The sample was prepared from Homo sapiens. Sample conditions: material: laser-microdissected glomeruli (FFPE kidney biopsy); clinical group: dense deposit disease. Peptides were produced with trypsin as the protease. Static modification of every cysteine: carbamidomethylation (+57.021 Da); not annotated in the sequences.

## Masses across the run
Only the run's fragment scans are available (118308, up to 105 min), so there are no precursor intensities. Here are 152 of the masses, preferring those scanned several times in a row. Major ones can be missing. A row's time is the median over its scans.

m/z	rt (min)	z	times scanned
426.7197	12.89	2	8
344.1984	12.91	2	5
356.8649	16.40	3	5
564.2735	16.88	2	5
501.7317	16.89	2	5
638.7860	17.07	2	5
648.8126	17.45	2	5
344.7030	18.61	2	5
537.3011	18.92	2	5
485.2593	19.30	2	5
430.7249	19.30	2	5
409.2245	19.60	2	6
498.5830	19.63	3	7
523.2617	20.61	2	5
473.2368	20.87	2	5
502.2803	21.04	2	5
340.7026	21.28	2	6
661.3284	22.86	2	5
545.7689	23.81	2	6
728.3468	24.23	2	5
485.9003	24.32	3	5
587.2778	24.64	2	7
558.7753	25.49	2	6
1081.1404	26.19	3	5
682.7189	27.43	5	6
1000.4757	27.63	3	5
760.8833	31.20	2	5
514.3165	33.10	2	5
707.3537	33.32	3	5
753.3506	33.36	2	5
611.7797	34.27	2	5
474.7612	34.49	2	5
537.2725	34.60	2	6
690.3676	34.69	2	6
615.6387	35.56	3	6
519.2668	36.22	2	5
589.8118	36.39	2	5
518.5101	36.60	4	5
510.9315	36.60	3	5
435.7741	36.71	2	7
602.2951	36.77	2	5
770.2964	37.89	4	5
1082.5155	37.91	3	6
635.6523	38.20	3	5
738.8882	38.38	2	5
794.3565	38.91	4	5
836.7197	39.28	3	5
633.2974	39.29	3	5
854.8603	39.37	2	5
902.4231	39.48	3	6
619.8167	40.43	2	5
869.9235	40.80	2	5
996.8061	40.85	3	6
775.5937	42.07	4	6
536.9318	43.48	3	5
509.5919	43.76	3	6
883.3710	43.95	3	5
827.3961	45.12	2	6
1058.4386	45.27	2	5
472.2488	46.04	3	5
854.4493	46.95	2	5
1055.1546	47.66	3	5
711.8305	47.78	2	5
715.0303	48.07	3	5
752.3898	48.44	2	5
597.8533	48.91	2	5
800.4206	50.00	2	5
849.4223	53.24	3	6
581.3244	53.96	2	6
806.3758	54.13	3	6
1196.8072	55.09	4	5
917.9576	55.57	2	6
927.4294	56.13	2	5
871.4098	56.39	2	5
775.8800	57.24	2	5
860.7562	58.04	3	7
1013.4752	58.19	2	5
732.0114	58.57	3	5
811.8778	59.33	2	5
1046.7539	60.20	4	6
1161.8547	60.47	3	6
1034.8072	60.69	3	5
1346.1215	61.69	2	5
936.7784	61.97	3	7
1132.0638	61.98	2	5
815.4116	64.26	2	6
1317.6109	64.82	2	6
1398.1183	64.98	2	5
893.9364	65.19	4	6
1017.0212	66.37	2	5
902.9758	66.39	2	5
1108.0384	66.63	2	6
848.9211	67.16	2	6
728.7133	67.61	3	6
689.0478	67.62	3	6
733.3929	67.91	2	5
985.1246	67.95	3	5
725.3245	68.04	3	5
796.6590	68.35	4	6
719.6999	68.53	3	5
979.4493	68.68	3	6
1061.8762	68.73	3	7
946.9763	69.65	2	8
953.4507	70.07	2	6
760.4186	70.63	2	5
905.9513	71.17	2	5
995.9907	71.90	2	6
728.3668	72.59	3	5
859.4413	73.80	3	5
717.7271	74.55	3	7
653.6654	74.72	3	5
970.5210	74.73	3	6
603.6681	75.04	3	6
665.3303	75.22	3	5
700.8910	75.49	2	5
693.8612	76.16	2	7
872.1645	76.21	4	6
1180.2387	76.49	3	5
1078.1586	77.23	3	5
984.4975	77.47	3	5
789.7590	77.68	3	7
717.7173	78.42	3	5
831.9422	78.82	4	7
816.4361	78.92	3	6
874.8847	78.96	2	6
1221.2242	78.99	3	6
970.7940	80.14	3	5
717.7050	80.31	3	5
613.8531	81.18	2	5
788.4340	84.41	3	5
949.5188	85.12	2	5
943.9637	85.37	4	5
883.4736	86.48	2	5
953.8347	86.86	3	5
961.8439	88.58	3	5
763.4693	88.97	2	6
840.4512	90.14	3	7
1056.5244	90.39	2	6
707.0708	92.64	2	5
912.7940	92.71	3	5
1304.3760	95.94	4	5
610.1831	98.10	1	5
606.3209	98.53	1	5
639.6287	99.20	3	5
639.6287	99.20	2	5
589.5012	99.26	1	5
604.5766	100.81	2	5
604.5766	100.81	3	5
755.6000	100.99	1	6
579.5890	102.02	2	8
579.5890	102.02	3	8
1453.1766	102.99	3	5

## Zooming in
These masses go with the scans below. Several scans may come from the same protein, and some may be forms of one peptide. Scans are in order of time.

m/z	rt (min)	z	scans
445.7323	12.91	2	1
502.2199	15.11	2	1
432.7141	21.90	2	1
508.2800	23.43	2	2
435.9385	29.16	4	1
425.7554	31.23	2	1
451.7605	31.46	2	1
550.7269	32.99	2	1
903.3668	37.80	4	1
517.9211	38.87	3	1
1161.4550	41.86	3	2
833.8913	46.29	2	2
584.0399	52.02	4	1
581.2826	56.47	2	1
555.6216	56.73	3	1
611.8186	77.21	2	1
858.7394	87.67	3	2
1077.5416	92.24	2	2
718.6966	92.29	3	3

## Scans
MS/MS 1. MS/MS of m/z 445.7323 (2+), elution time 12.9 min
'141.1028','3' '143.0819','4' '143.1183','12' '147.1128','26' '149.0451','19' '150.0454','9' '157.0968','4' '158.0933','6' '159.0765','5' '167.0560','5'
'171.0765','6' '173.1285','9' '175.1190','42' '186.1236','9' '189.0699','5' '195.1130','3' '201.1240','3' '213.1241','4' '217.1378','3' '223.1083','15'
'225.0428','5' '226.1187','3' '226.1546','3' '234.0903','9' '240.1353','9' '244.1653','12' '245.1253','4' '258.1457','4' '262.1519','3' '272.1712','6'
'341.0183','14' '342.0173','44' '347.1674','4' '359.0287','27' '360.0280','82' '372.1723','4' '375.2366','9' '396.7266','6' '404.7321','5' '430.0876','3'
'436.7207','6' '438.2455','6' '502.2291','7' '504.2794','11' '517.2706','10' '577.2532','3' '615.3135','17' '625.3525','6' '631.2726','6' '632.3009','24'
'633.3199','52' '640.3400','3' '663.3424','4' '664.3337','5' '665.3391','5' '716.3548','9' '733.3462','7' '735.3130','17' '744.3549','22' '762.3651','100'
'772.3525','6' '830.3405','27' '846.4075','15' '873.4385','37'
Proposed sequence: KEEELSR
Estimated confidence: confident, 99%
Protein: Periplakin (PPL, O60437) (or a close relative)
Fragment assignments:
175.1190 → y1 +R
262.1519 → y2 +S
375.2366 → y3 +L
504.2794 → y4 +E
633.3199 → y5 +E
762.3651 → y6 +E
258.1457 → b2 +KE
716.3548 → b6
158.0933 → y1-NH3
245.1253 → y2-NH3
615.3135 → y5-H2O
744.3549 → y6-H2O
240.1353 → b2-H2O

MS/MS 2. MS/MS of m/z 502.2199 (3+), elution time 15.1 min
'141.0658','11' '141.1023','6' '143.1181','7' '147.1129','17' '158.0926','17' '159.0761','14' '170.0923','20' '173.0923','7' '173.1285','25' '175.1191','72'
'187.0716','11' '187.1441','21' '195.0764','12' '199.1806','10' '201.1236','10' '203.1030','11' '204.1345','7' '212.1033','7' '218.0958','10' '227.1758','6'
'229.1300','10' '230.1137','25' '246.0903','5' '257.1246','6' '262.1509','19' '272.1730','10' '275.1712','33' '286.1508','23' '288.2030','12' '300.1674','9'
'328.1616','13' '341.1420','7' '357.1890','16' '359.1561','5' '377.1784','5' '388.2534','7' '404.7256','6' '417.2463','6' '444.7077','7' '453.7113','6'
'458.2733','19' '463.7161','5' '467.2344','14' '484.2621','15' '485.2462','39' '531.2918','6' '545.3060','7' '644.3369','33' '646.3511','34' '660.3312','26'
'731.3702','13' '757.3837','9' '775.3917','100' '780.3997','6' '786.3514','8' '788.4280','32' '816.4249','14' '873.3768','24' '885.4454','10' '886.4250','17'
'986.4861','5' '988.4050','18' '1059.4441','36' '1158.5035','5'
Proposed sequence: NMTVADSGTNHDSR
Estimated confidence: confident, 99%
Protein: Periplakin (PPL, O60437)
Fragment assignments:
175.1191 → y1 +R
262.1509 → y2 +S
377.1784 → y3 +D
786.3514 → y7
873.3768 → y8 +S
988.4050 → y9 +D
1059.4441 → y10 +A
1158.5035 → y11 +V
246.0903 → b2 +NM
158.0926 → y1-NH3
218.0958 → a2
Probable second peptide in the scan: TQETQEIR, 2+, precursor 502.75. Ions: b2 230.1137, y2 288.2030, b3 359.1561, y3 417.2463, y4 545.3060, y5 646.3511, y6 775.3917

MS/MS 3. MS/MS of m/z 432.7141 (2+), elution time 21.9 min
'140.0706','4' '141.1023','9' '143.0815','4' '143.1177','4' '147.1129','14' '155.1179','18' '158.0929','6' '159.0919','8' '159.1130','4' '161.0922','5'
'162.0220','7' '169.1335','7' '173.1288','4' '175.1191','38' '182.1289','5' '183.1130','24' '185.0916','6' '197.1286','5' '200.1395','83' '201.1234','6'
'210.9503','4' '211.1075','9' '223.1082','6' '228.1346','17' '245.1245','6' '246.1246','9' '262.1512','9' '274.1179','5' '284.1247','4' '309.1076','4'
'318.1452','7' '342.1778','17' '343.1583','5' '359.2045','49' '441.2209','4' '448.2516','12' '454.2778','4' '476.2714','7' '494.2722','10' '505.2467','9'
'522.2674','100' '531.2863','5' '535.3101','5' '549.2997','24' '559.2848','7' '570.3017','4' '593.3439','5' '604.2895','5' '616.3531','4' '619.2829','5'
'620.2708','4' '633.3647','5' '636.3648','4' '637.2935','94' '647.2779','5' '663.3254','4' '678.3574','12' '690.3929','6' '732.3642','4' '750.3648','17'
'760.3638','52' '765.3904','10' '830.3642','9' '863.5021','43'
Proposed sequence: NLDYPSR
Estimated confidence: confident, 99%
Protein: Periplakin (PPL, O60437)
Fragment assignments:
175.1191 → y1 +R
262.1512 → y2 +S
359.2045 → y3 +P
522.2674 → y4 +Y
637.2935 → y5 +D
228.1346 → b2 +NL
343.1583 → b3 +D
158.0929 → y1-NH3
245.1245 → y2-NH3
342.1778 → y3-NH3
619.2829 → y5-H2O
620.2708 → y5-NH3
732.3642 → y6-H2O
211.1075 → b2-NH3
200.1395 → a2
185.0916 → int. PS

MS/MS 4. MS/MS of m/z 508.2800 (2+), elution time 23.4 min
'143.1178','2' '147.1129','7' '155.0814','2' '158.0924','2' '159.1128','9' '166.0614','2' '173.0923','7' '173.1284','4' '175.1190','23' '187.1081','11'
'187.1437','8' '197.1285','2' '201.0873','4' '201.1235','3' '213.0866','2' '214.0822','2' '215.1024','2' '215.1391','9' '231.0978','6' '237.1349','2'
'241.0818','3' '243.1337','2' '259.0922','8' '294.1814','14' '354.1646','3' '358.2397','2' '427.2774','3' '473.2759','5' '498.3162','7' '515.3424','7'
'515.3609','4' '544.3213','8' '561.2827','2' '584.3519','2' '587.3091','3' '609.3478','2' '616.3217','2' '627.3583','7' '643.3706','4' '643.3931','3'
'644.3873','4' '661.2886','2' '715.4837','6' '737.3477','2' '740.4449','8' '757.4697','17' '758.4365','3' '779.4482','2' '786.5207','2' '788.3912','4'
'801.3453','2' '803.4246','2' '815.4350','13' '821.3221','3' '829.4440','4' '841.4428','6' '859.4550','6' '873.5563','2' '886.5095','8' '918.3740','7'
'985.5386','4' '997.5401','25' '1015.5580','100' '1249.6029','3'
Proposed sequence: EELEALRR
Estimated confidence: confident, 99%
Protein: Periplakin (PPL, O60437) (or a close relative)
Fragment assignments:
175.1190 → y1 +R
515.3424 → y4 +ALR
644.3873 → y5 +E
757.4697 → y6 +L
886.5095 → y7 +E
259.0922 → b2 +EE
841.4428 → b7
158.0924 → y1-NH3
427.2774 → y3-NH3
498.3162 → y4-NH3
627.3583 → y5-NH3
740.4449 → y6-NH3
241.0818 → b2-H2O
354.1646 → b3-H2O
231.0978 → a2
1015.5580 → precursor

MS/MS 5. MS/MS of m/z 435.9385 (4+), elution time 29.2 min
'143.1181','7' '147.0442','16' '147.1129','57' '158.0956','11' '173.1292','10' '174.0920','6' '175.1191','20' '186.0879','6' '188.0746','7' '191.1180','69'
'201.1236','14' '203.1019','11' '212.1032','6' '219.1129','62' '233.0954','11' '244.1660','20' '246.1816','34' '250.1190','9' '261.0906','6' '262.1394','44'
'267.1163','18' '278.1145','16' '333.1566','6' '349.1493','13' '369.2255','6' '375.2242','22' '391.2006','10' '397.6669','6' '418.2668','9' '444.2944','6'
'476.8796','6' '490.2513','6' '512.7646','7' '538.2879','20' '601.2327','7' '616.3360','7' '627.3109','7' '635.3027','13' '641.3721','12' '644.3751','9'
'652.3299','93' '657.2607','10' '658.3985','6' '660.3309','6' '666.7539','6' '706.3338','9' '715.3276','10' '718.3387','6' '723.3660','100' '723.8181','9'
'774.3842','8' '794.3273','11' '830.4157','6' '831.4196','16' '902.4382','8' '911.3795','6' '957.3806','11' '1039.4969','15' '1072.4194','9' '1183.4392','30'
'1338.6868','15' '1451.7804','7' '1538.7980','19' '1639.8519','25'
Proposed sequence: YMEDYHQFHEDVK
Estimated confidence: fairly confident, 90%
Protein: Periplakin (PPL, O60437)
Fragment assignments:
147.1129 → y1 +K
246.1816 → y2 +V
490.2513 → y4 +ED
627.3109 → y5 +H
774.3842 → y6 +F
902.4382 → y7 +Q
1039.4969 → y8 +H
723.8181 → y11++ +EDY
267.1163 → a2
Probable second peptide in the scan: FANYIDK, 2+, precursor 435.72. Ions: b2 219.1129, y2 262.1394, b3 333.1566, y3 375.2242, y4 538.2879, y5 652.3299, y6 723.3660

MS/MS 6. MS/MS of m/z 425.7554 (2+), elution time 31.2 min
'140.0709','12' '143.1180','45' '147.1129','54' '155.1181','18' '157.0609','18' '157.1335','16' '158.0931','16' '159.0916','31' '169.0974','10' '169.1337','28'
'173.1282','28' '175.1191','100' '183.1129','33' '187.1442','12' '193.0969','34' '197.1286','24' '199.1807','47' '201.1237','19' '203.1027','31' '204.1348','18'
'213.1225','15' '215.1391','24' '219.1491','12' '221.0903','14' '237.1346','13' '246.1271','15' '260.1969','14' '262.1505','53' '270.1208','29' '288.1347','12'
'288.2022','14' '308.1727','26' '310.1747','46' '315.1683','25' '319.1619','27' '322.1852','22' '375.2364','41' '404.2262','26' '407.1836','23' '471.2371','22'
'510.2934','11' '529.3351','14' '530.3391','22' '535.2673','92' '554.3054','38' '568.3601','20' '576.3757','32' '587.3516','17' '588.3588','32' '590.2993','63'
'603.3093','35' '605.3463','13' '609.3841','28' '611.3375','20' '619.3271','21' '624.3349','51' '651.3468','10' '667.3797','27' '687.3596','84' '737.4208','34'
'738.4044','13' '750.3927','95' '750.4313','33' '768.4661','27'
Proposed sequence: IINSLYK
Estimated confidence: leaning, 80%
Protein: Endoplasmin (HSP90B1, P14625), if the peptide is right
Fragment assignments:
147.1129 → y1 +K
310.1747 → y2 +Y
510.2934 → y4 +SL
624.3349 → y5 +N
737.4208 → y6 +I
199.1807 → a2

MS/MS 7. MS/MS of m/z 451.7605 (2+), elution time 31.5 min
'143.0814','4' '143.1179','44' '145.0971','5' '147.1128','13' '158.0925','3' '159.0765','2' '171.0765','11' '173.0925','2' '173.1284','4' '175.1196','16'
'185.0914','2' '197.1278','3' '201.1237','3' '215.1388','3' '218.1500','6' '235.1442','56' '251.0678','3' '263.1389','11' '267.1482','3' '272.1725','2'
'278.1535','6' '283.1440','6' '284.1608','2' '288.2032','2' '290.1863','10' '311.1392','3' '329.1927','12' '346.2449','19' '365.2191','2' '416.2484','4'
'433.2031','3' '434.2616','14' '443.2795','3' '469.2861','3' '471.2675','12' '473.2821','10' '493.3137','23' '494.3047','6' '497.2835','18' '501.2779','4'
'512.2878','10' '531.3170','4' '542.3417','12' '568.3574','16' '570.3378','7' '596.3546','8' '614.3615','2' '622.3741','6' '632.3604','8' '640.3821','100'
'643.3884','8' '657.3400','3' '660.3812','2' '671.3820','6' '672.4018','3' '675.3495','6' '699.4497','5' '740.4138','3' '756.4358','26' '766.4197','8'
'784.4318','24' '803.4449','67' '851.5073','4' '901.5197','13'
Proposed sequence: VYFFKGK[+14.0157]
Estimated confidence: leaning, 65%
Close rivals: VYFFK[+14.0157]GK (doubtful, 5%)
Too few site-determining ions to place the modification firmly.
Protein: Vitronectin (VTN, P04004) (or a close relative), if the peptide is right
Fragment assignments (best match):
218.1500 → y2 +GK[+14.0157]
346.2449 → y3 +K
493.3137 → y4 +F
640.3821 → y5 +F
803.4449 → y6 +Y
263.1389 → b2 +VY
143.1179 → y1-H2O
201.1237 → y2-NH3
235.1442 → a2

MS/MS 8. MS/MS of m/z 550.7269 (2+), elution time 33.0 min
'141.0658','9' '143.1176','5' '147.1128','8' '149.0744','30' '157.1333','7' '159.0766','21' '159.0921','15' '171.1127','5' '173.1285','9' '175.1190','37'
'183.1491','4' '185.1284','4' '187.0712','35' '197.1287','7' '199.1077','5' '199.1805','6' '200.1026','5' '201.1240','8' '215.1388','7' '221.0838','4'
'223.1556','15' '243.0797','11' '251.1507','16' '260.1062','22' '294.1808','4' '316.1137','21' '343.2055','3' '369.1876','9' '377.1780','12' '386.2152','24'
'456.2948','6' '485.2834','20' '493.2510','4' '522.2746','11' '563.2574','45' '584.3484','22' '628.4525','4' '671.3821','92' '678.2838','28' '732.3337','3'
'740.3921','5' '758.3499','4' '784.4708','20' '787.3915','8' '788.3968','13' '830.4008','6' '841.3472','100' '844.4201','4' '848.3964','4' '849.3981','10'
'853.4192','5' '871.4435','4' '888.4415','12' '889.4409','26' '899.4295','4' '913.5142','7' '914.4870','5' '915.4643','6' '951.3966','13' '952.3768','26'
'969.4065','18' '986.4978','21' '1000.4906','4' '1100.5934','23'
Proposed sequence: MQYDWSDR
Estimated confidence: confident, 99%
Protein: Periplakin (PPL, O60437)
Fragment assignments:
175.1190 → y1 +R
377.1780 → y3 +SD
563.2574 → y4 +W
678.2838 → y5 +D
841.3472 → y6 +Y
969.4065 → y7 +Q
260.1062 → b2 +MQ
951.3966 → y7-H2O
952.3768 → y7-NH3
243.0797 → b2-NH3
159.0921 → imm(W)
Probable second peptide in the scan: GEEISVVPNR, 2+, precursor 550.29. Ions: b2 187.0712, b3 316.1137, y3 386.2152, y4 485.2834, y5 584.3484, y6 671.3821, y7 784.4708, y8 913.5142

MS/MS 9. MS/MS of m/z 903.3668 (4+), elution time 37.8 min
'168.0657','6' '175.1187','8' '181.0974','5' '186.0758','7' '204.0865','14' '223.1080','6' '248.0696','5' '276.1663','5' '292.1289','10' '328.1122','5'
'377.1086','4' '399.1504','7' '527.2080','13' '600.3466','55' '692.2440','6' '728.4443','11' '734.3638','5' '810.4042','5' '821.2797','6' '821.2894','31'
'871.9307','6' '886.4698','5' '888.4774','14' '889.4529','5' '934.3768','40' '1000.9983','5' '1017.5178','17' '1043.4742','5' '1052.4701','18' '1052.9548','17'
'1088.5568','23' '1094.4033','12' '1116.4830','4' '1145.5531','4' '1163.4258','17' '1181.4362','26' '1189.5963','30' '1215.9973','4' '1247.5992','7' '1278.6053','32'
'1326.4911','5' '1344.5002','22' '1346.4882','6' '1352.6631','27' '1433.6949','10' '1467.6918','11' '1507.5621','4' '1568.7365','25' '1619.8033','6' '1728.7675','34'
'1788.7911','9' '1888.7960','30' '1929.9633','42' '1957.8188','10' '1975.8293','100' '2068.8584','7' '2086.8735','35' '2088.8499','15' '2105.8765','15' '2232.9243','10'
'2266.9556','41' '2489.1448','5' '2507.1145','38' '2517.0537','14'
Proposed sequence: KCQCDELCSYYQSCCTDYTAECKPQVTR
Estimated confidence: confident, 99%
Protein: Vitronectin (VTN, P04004)
Fragment assignments:
175.1187 → y1 +R
276.1663 → y2 +T
600.3466 → y5 +PQV
728.4443 → y6 +K
888.4774 → y7 +C
1017.5178 → y8 +E
1088.5568 → y9 +A
1189.5963 → y10 +T
1352.6631 → y11 +Y
1467.6918 → y12 +D
1568.7365 → y13 +T
1728.7675 → y14 +C
1888.7960 → y15 +C
1975.8293 → y16 +S
2266.9556 → y18 +YQ
2517.0537 → y20 +SY
692.2440 → b5
821.2894 → b6 +E
934.3768 → b7 +L
1094.4033 → b8 +C
1181.4362 → b9 +S
1344.5002 → b10 +Y
1507.5621 → b11 +Y
1957.8188 → y16-H2O
2086.8735 → y17-NH3
1163.4258 → b9-H2O
1326.4911 → b10-H2O
248.0696 → int. CS
292.1289 → int. YQ

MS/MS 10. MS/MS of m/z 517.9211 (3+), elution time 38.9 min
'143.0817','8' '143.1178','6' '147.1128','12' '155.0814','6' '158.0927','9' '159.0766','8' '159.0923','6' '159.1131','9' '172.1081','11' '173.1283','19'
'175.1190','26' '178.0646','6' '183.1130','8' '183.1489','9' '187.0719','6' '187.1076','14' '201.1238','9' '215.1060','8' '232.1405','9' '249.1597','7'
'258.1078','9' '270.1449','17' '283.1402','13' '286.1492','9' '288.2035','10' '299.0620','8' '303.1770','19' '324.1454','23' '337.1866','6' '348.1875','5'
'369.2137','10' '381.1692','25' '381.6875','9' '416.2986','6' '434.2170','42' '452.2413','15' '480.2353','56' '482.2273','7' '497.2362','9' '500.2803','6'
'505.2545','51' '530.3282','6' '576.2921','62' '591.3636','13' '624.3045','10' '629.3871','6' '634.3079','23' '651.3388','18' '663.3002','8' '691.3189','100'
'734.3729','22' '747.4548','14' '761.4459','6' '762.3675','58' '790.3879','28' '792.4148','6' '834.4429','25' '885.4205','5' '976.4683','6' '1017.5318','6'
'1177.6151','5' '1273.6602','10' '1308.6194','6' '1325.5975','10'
Proposed sequence: WHGVPGQVDAAMAGR
Estimated confidence: confident, 99%
Protein: Vitronectin (VTN, P04004)
Fragment assignments:
175.1190 → y1 +R
232.1405 → y2 +G
303.1770 → y3 +A
434.2170 → y4 +M
505.2545 → y5 +A
576.2921 → y6 +A
691.3189 → y7 +D
790.3879 → y8 +V
324.1454 → b2 +WH
381.1692 → b3 +G
480.2353 → b4 +V
634.3079 → b6 +PG
762.3675 → b7 +Q
381.6875 → b7++
976.4683 → b9 +VD
158.0927 → y1-NH3
286.1492 → y3-NH3
452.2413 → a4
734.3729 → a7
143.0817 → int. AA
155.0814 → int. PG
159.0766 → int. DA-CO
187.0719 → int. DA
258.1078 → int. DAA
283.1402 → int. PGQ
497.2362 → int. PGQVD
159.0923 → imm(W)

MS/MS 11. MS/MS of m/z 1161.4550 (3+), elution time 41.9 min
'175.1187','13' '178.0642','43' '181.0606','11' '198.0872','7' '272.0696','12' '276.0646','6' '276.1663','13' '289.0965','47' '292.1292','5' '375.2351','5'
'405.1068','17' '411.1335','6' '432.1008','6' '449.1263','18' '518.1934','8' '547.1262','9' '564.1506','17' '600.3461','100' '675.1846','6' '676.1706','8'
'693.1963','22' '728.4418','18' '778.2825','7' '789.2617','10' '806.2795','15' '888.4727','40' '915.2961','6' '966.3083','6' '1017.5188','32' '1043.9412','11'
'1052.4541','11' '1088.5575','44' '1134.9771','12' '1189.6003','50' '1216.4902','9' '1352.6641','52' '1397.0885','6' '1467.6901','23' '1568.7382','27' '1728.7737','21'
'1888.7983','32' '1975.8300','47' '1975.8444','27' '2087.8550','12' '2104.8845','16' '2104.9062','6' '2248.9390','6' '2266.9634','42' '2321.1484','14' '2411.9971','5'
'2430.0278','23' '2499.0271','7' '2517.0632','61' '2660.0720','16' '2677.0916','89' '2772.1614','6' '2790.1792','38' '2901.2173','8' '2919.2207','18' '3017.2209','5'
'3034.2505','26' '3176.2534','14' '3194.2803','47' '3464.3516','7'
Relative to scan 9, the neutral mass is about 128.09 Da lighter. Recurring here: that scan's y11, y12, y13, y14, y15, y16, y18 and y20. Moved by the same mass: scan 9's b5 to 564.1506 (b4 here), b6 to 693.1963 (b5 here), b7 to 806.2795 (b6 here), b8 to 966.3083 (b7 here).
Proposed sequence: CQCDELCSYYQSCCTDYTAECKPQVTR
Estimated confidence: confident, 99%
Protein: Vitronectin (VTN, P04004)
Fragment assignments:
175.1187 → y1 +R
276.1663 → y2 +T
375.2351 → y3 +V
600.3461 → y5 +PQ
728.4418 → y6 +K
888.4727 → y7 +C
1017.5188 → y8 +E
1088.5575 → y9 +A
1189.6003 → y10 +T
1352.6641 → y11 +Y
1467.6901 → y12 +D
1568.7382 → y13 +T
1728.7737 → y14 +C
1888.7983 → y15 +C
1975.8300 → y16 +S
1052.4541 → y17++ +Q
2266.9634 → y18 +Y
2430.0278 → y19 +Y
2517.0632 → y20 +S
2677.0916 → y21 +C
2790.1792 → y22 +L
2919.2207 → y23 +E
3034.2505 → y24 +D
3194.2803 → y25 +C
289.0965 → b2 +CQ
449.1263 → b3 +C
564.1506 → b4 +D
693.1963 → b5 +E
806.2795 → b6 +L
966.3083 → b7 +C
1043.9412 → y17-NH3++
2248.9390 → y18-H2O
2411.9971 → y19-H2O
2499.0271 → y20-H2O
2660.0720 → y21-NH3
2772.1614 → y22-H2O
2901.2173 → y23-H2O
3017.2209 → y24-NH3
3176.2534 → y25-H2O
272.0696 → b2-NH3
432.1008 → b3-NH3
547.1262 → b4-NH3
675.1846 → b5-H2O
676.1706 → b5-NH3
789.2617 → b6-NH3
778.2825 → a6
276.0646 → int. CD
292.1292 → int. YQ
405.1068 → int. CDE
411.1335 → int. CSY
518.1934 → int. CDEL

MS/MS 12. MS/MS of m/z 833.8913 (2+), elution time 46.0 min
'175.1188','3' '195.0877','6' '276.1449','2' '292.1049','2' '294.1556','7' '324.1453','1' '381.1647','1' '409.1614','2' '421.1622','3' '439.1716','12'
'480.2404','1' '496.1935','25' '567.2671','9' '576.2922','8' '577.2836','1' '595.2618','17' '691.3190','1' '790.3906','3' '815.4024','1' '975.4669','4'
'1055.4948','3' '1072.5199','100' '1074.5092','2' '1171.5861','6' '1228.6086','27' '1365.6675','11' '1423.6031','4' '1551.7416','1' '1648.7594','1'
Against scan 10, this peptide measures about 115.03 Da heavier. Shared peaks include scan 10's y1, y6, y7 and y8. Shifted by that mass: that scan's b2 to 439.1716 (b3 here), b3 to 496.1935 (b4 here), b4 to 595.2618 (b5 here).
Proposed sequence: DWHGVPGQVDAAMAGR
Estimated confidence: confident, 99%
Protein: Vitronectin (VTN, P04004)
Fragment assignments:
175.1188 → y1 +R
576.2922 → y6
691.3190 → y7 +D
790.3906 → y8 +V
975.4669 → y10 +GQ
1072.5199 → y11 +P
1171.5861 → y12 +V
1228.6086 → y13 +G
1365.6675 → y14 +H
1551.7416 → y15 +W
439.1716 → b3 +DWH
496.1935 → b4 +G
595.2618 → b5 +V
1055.4948 → y11-NH3
421.1622 → b3-H2O
567.2671 → a5
195.0877 → int. HG
294.1556 → int. HGV
324.1453 → int. WH
381.1647 → int. WHG

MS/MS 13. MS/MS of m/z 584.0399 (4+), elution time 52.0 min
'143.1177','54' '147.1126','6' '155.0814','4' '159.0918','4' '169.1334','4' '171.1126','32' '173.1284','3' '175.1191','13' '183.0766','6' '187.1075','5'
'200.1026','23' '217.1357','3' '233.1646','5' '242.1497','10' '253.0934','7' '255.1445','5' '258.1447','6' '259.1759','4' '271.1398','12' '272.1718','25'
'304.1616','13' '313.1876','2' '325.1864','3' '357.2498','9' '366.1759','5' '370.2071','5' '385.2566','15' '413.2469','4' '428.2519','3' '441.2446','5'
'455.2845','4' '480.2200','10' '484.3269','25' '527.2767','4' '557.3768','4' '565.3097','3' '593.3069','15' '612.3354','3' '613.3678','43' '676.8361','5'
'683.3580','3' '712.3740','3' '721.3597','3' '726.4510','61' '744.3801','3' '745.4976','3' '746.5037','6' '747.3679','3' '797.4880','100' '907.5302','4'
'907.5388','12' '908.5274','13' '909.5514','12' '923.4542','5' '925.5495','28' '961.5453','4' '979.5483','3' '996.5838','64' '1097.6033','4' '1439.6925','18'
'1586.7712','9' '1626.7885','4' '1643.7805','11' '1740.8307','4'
Proposed sequence: DHINLPGFSGQNPLRGPNDER
Estimated confidence: confident, 99%
Protein: Purine nucleoside phosphorylase (PNP, P00491)
Fragment assignments:
175.1191 → y1 +R
304.1616 → y2 +E
527.2767 → y9++
676.8361 → y12++ +GQN
1439.6925 → y13 +S
1586.7712 → y14 +F
1643.7805 → y15 +G
1740.8307 → y16 +P
253.0934 → b2 +DH
366.1759 → b3 +I
480.2200 → b4 +N
593.3069 → b5 +L
747.3679 → b7 +PG
1626.7885 → y15-NH3
565.3097 → a5
Probable second peptide in the scan: AVAQALEVIPR, 2+, precursor 583.85. Ions: b2 171.1126, b3 242.1497, y2 272.1718, b4 370.2071, y3 385.2566, b5 441.2446, y4 484.3269, y5 613.3678, y6 726.4510, y7 797.4880, y8 925.5495, y9 996.5838

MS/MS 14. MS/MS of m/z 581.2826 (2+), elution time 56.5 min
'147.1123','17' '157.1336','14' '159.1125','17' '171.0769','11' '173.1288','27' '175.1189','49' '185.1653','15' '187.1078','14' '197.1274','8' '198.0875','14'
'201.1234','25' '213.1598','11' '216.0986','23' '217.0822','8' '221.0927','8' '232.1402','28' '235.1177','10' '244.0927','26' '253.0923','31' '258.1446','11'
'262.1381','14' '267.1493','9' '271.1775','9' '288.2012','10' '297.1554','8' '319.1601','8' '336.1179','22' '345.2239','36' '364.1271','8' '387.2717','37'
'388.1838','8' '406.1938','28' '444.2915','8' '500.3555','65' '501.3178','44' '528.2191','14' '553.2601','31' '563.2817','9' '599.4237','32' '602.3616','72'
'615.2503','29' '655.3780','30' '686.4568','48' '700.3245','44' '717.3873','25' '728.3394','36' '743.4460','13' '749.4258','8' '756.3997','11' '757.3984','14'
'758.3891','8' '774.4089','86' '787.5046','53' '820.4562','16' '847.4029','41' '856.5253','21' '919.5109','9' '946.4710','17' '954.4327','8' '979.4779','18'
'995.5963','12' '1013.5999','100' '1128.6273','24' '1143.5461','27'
Proposed sequence: QSVFFFSGDK
Estimated confidence: confident, 99%
Protein: Vitronectin (VTN, P04004)
Fragment assignments:
147.1123 → y1 +K
262.1381 → y2 +D
319.1601 → y3 +G
406.1938 → y4 +S
553.2601 → y5 +F
700.3245 → y6 +F
847.4029 → y7 +F
946.4710 → y8 +V
216.0986 → b2 +QS
388.1838 → y4-H2O
198.0875 → b2-H2O
297.1554 → b3-H2O

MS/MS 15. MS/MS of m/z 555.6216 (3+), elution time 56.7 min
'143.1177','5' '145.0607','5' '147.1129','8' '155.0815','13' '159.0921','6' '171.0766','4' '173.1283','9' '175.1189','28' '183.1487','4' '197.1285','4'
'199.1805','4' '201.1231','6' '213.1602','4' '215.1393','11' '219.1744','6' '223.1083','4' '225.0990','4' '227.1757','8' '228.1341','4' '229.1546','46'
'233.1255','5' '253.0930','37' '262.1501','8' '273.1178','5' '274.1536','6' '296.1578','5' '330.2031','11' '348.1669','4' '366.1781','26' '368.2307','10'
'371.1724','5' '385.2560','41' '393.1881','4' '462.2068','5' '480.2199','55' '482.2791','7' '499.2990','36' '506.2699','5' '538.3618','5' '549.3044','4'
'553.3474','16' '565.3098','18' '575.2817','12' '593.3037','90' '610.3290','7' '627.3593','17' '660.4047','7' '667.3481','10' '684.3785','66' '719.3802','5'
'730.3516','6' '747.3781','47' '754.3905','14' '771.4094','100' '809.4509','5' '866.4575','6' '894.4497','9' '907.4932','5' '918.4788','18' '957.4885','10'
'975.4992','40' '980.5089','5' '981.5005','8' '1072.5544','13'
Against scan 13, this peptide measures about 668.29 Da lighter. The peaks in common include that scan's b2, b3, b4, b5, b7 and y1. Shifted by that mass: scan 13's y13 to 771.4094 (y7 here), y14 to 918.4788 (y8 here), y15 to 975.4992 (y9 here), y16 to 1072.5544 (y10 here).
Proposed sequence: DHINLPGFSGQNPLR
Estimated confidence: confident, 99%
Protein: Purine nucleoside phosphorylase (PNP, P00491)
Fragment assignments:
175.1189 → y1 +R
385.2560 → y3 +PL
499.2990 → y4 +N
627.3593 → y5 +Q
684.3785 → y6 +G
771.4094 → y7 +S
918.4788 → y8 +F
975.4992 → y9 +G
1072.5544 → y10 +P
253.0930 → b2 +DH
366.1781 → b3 +I
480.2199 → b4 +N
593.3037 → b5 +L
747.3781 → b7 +PG
894.4497 → b8 +F
368.2307 → y3-NH3
610.3290 → y5-NH3
667.3481 → y6-NH3
754.3905 → y7-NH3
957.4885 → y9-H2O
348.1669 → b3-H2O
462.2068 → b4-H2O
730.3516 → b7-NH3
225.0990 → a2
565.3098 → a5
719.3802 → a7
866.4575 → a8
145.0607 → int. SG
155.0815 → int. PG
228.1341 → int. IN
273.1178 → int. SGQ

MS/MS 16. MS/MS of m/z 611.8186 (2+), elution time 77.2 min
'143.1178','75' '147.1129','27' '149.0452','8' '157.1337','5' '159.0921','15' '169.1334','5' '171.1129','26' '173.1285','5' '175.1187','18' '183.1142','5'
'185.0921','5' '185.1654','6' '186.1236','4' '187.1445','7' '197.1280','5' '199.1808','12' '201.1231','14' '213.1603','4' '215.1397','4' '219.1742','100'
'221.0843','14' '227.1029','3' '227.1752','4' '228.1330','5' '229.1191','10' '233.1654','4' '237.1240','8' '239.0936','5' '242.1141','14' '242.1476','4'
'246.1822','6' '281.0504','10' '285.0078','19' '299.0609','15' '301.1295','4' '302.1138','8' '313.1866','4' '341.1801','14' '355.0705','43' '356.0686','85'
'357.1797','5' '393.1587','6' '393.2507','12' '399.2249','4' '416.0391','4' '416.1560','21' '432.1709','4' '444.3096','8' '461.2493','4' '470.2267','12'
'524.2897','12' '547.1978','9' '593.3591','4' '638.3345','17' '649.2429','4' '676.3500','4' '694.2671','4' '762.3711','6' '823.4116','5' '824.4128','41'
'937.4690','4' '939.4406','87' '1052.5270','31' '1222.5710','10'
Proposed sequence: GLIDWNMFVK
Estimated confidence: confident, 99%
Protein: Periplakin (PPL, O60437)
Fragment assignments:
147.1129 → y1 +K
246.1822 → y2 +V
393.2507 → y3 +F
524.2897 → y4 +M
638.3345 → y5 +N
824.4128 → y6 +W
939.4406 → y7 +D
470.2267 → y7++
1052.5270 → y8 +I
171.1129 → b2 +GL
399.2249 → b4 +ID
143.1178 → a2
393.1587 → int. NMF
416.1560 → int. DWN
432.1709 → int. WNM
547.1978 → int. DWNM
159.0921 → imm(W)

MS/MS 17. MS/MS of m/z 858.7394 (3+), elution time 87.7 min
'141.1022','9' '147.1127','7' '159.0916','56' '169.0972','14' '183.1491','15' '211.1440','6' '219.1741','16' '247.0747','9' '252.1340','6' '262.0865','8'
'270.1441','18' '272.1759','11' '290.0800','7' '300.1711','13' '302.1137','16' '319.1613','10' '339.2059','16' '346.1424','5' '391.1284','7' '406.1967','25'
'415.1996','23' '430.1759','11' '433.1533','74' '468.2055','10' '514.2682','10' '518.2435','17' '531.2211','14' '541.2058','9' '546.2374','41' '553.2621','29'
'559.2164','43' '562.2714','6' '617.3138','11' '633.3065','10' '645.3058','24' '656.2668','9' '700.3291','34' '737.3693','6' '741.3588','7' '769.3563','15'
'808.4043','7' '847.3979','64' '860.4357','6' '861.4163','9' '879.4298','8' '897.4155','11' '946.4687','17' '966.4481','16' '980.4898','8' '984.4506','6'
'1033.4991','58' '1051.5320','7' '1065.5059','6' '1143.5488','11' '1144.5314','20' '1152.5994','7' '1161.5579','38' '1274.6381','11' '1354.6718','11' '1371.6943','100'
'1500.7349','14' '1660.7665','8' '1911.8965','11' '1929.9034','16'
Against scan 14, the neutral mass is about 1412.65 Da heavier. Recurring here: scan 14's y1, y3, y4, y5, y6, y7 and y8.
Proposed sequence: MDWLVPATCEPIQSVFFFSGDK
Estimated confidence: confident, 99%
Protein: Vitronectin (VTN, P04004)
Fragment assignments:
147.1127 → y1 +K
319.1613 → y3 +GD
406.1967 → y4 +S
553.2621 → y5 +F
700.3291 → y6 +F
847.3979 → y7 +F
946.4687 → y8 +V
1033.4991 → y9 +S
1161.5579 → y10 +Q
1274.6381 → y11 +I
1371.6943 → y12 +P
1500.7349 → y13 +E
1660.7665 → y14 +C
1929.9034 → y17 +PAT
247.0747 → b2 +MD
433.1533 → b3 +W
546.2374 → b4 +L
645.3058 → b5 +V
415.1996 → y7-H2O++
1143.5488 → y10-H2O
1144.5314 → y10-NH3
1354.6718 → y12-NH3
1911.8965 → y17-H2O
518.2435 → a4
617.3138 → a5
141.1022 → int. PA-CO
169.0972 → int. PA
183.1491 → int. PI-CO
211.1440 → int. PI
252.1340 → int. PAT-H2O
262.0865 → int. TC
270.1441 → int. PAT
272.1759 → int. WL-CO
290.0800 → int. CE
300.1711 → int. WL
302.1137 → int. DW
391.1284 → int. TCE
430.1759 → int. PATC
514.2682 → int. DWLV
559.2164 → int. PATCE
656.2668 → int. PATCEP
159.0916 → imm(W)

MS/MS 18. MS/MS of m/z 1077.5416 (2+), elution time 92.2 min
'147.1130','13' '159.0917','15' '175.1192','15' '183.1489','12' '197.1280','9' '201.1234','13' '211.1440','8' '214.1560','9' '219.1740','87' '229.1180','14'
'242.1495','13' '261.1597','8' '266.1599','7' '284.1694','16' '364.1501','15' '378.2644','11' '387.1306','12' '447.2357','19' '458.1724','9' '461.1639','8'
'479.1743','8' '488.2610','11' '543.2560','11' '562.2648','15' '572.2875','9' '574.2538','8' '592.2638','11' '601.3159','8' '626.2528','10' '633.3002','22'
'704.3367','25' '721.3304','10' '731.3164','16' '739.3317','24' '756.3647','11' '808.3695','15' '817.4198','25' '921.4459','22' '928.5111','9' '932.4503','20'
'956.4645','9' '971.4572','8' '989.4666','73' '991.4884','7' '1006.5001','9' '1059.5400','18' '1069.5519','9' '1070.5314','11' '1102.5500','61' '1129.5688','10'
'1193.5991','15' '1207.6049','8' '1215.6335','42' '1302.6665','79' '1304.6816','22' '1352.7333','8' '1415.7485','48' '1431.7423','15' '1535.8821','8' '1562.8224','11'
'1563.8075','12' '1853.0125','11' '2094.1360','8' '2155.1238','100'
Proposed sequence: IDFSEFLSLLGDIAADYHK
Estimated confidence: confident, 99%
Protein: Protein S100-A7A (S100A7A, Q86SG5)
Fragment assignments:
147.1130 → y1 +K
284.1694 → y2 +H
447.2357 → y3 +Y
562.2648 → y4 +D
633.3002 → y5 +A
704.3367 → y6 +A
817.4198 → y7 +I
932.4503 → y8 +D
989.4666 → y9 +G
1102.5500 → y10 +L
1215.6335 → y11 +L
1302.6665 → y12 +S
1415.7485 → y13 +L
1562.8224 → y14 +F
229.1180 → b2 +ID
592.2638 → b5 +FSE
739.3317 → b6 +F
266.1599 → y2-H2O
971.4572 → y9-H2O
574.2538 → b5-H2O
721.3304 → b6-H2O
921.4459 → b8-H2O
201.1234 → a2
261.1597 → int. FL
364.1501 → int. FSE
479.1743 → int. DFSE

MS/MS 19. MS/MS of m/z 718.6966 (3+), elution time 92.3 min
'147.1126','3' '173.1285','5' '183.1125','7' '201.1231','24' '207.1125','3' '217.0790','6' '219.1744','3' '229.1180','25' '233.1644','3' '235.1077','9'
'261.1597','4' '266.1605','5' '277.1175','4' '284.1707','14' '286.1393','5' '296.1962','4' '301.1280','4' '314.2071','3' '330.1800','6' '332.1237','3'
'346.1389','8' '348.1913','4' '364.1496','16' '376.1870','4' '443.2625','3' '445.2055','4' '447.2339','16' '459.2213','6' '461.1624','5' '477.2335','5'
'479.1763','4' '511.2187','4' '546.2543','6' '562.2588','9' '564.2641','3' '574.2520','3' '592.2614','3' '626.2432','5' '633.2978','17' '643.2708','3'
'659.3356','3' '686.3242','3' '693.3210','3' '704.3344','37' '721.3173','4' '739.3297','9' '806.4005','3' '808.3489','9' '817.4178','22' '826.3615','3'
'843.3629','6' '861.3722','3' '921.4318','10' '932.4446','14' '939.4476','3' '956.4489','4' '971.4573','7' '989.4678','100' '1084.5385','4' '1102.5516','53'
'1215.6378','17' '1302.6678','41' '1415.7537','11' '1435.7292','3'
Same neutral mass as scan 18, in a different charge state and at about the same time. Shared peaks include scan 18's y6, y7, y8, y9, y10, y11, y12 and y13.
Proposed sequence: IDFSEFLSLLGDIAADYHK
Estimated confidence: confident, 99%
Protein: Protein S100-A7A (S100A7A, Q86SG5)
Fragment assignments:
147.1126 → y1 +K
284.1707 → y2 +H
447.2339 → y3 +Y
562.2588 → y4 +D
633.2978 → y5 +A
704.3344 → y6 +A
817.4178 → y7 +I
932.4446 → y8 +D
989.4678 → y9 +G
1102.5516 → y10 +L
1215.6378 → y11 +L
1302.6678 → y12 +S
1415.7537 → y13 +L
229.1180 → b2 +ID
376.1870 → b3 +F
592.2614 → b5 +SE
739.3297 → b6 +F
939.4476 → b8 +LS
266.1605 → y2-H2O
686.3242 → y6-H2O
971.4573 → y9-H2O
1084.5385 → y10-H2O
445.2055 → b4-H2O
574.2520 → b5-H2O
721.3173 → b6-H2O
921.4318 → b8-H2O
201.1231 → a2
348.1913 → a3
564.2641 → a5
207.1125 → int. FS-CO
233.1644 → int. FL-CO
235.1077 → int. FS
261.1597 → int. FL
277.1175 → int. EF
286.1393 → int. LGD
296.1962 → int. LSL-H2O
301.1280 → int. YH
314.2071 → int. LSL
346.1389 → int. FSE-H2O
364.1496 → int. FSE
477.2335 → int. SEFL
479.1763 → int. DFSE
511.2187 → int. FSEF

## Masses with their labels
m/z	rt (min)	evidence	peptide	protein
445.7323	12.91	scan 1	KEEELSR	PPL (or a close relative)
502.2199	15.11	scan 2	NMTVADSGTNHDSR	PPL
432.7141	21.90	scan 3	NLDYPSR	PPL
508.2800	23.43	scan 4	EELEALRR	PPL (or a close relative)
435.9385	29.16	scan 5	YMEDYHQFHEDVK	PPL
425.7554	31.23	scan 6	IINSLYK (uncertain)	HSP90B1, if the peptide is right
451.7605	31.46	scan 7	VYFFKGK[+14.0157] (uncertain)	VTN (or a close relative), if the peptide is right
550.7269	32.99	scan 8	MQYDWSDR	PPL
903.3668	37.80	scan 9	KCQCDELCSYYQSCCTDYTAECKPQVTR	VTN
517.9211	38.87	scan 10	WHGVPGQVDAAMAGR	VTN
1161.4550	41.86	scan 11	CQCDELCSYYQSCCTDYTAECKPQVTR	VTN
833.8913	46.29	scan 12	DWHGVPGQVDAAMAGR	VTN
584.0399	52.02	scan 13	DHINLPGFSGQNPLRGPNDER	PNP
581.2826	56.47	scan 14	QSVFFFSGDK	VTN
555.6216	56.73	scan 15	DHINLPGFSGQNPLR	PNP
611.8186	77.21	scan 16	GLIDWNMFVK	PPL
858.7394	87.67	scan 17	MDWLVPATCEPIQSVFFFSGDK	VTN
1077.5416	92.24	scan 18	IDFSEFLSLLGDIAADYHK	S100A7A
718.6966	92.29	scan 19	IDFSEFLSLLGDIAADYHK	S100A7A

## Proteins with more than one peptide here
- Scans 1, 2, 3, 4, 5, 8 and 16: 7 peptides of Periplakin (PPL, O60437). These scans cover residues 237-251, 318-330, 1015-1022, 1339-1345, 1598-1611 and 1678-1687 of its 1756 residues. 2 of the peptides could also come from a close relative.
- Scans 9, 10, 11, 12, 14 and 17: 6 peptides of Vitronectin (VTN, P04004). These scans cover residues 37-64, 338-353 and 422-443 of its 478 residues. Scan 7 may belong here too.
- Scans 13 and 15: 2 peptides of Purine nucleoside phosphorylase (PNP, P00491). These scans cover residues 134-154 of its 289 residues.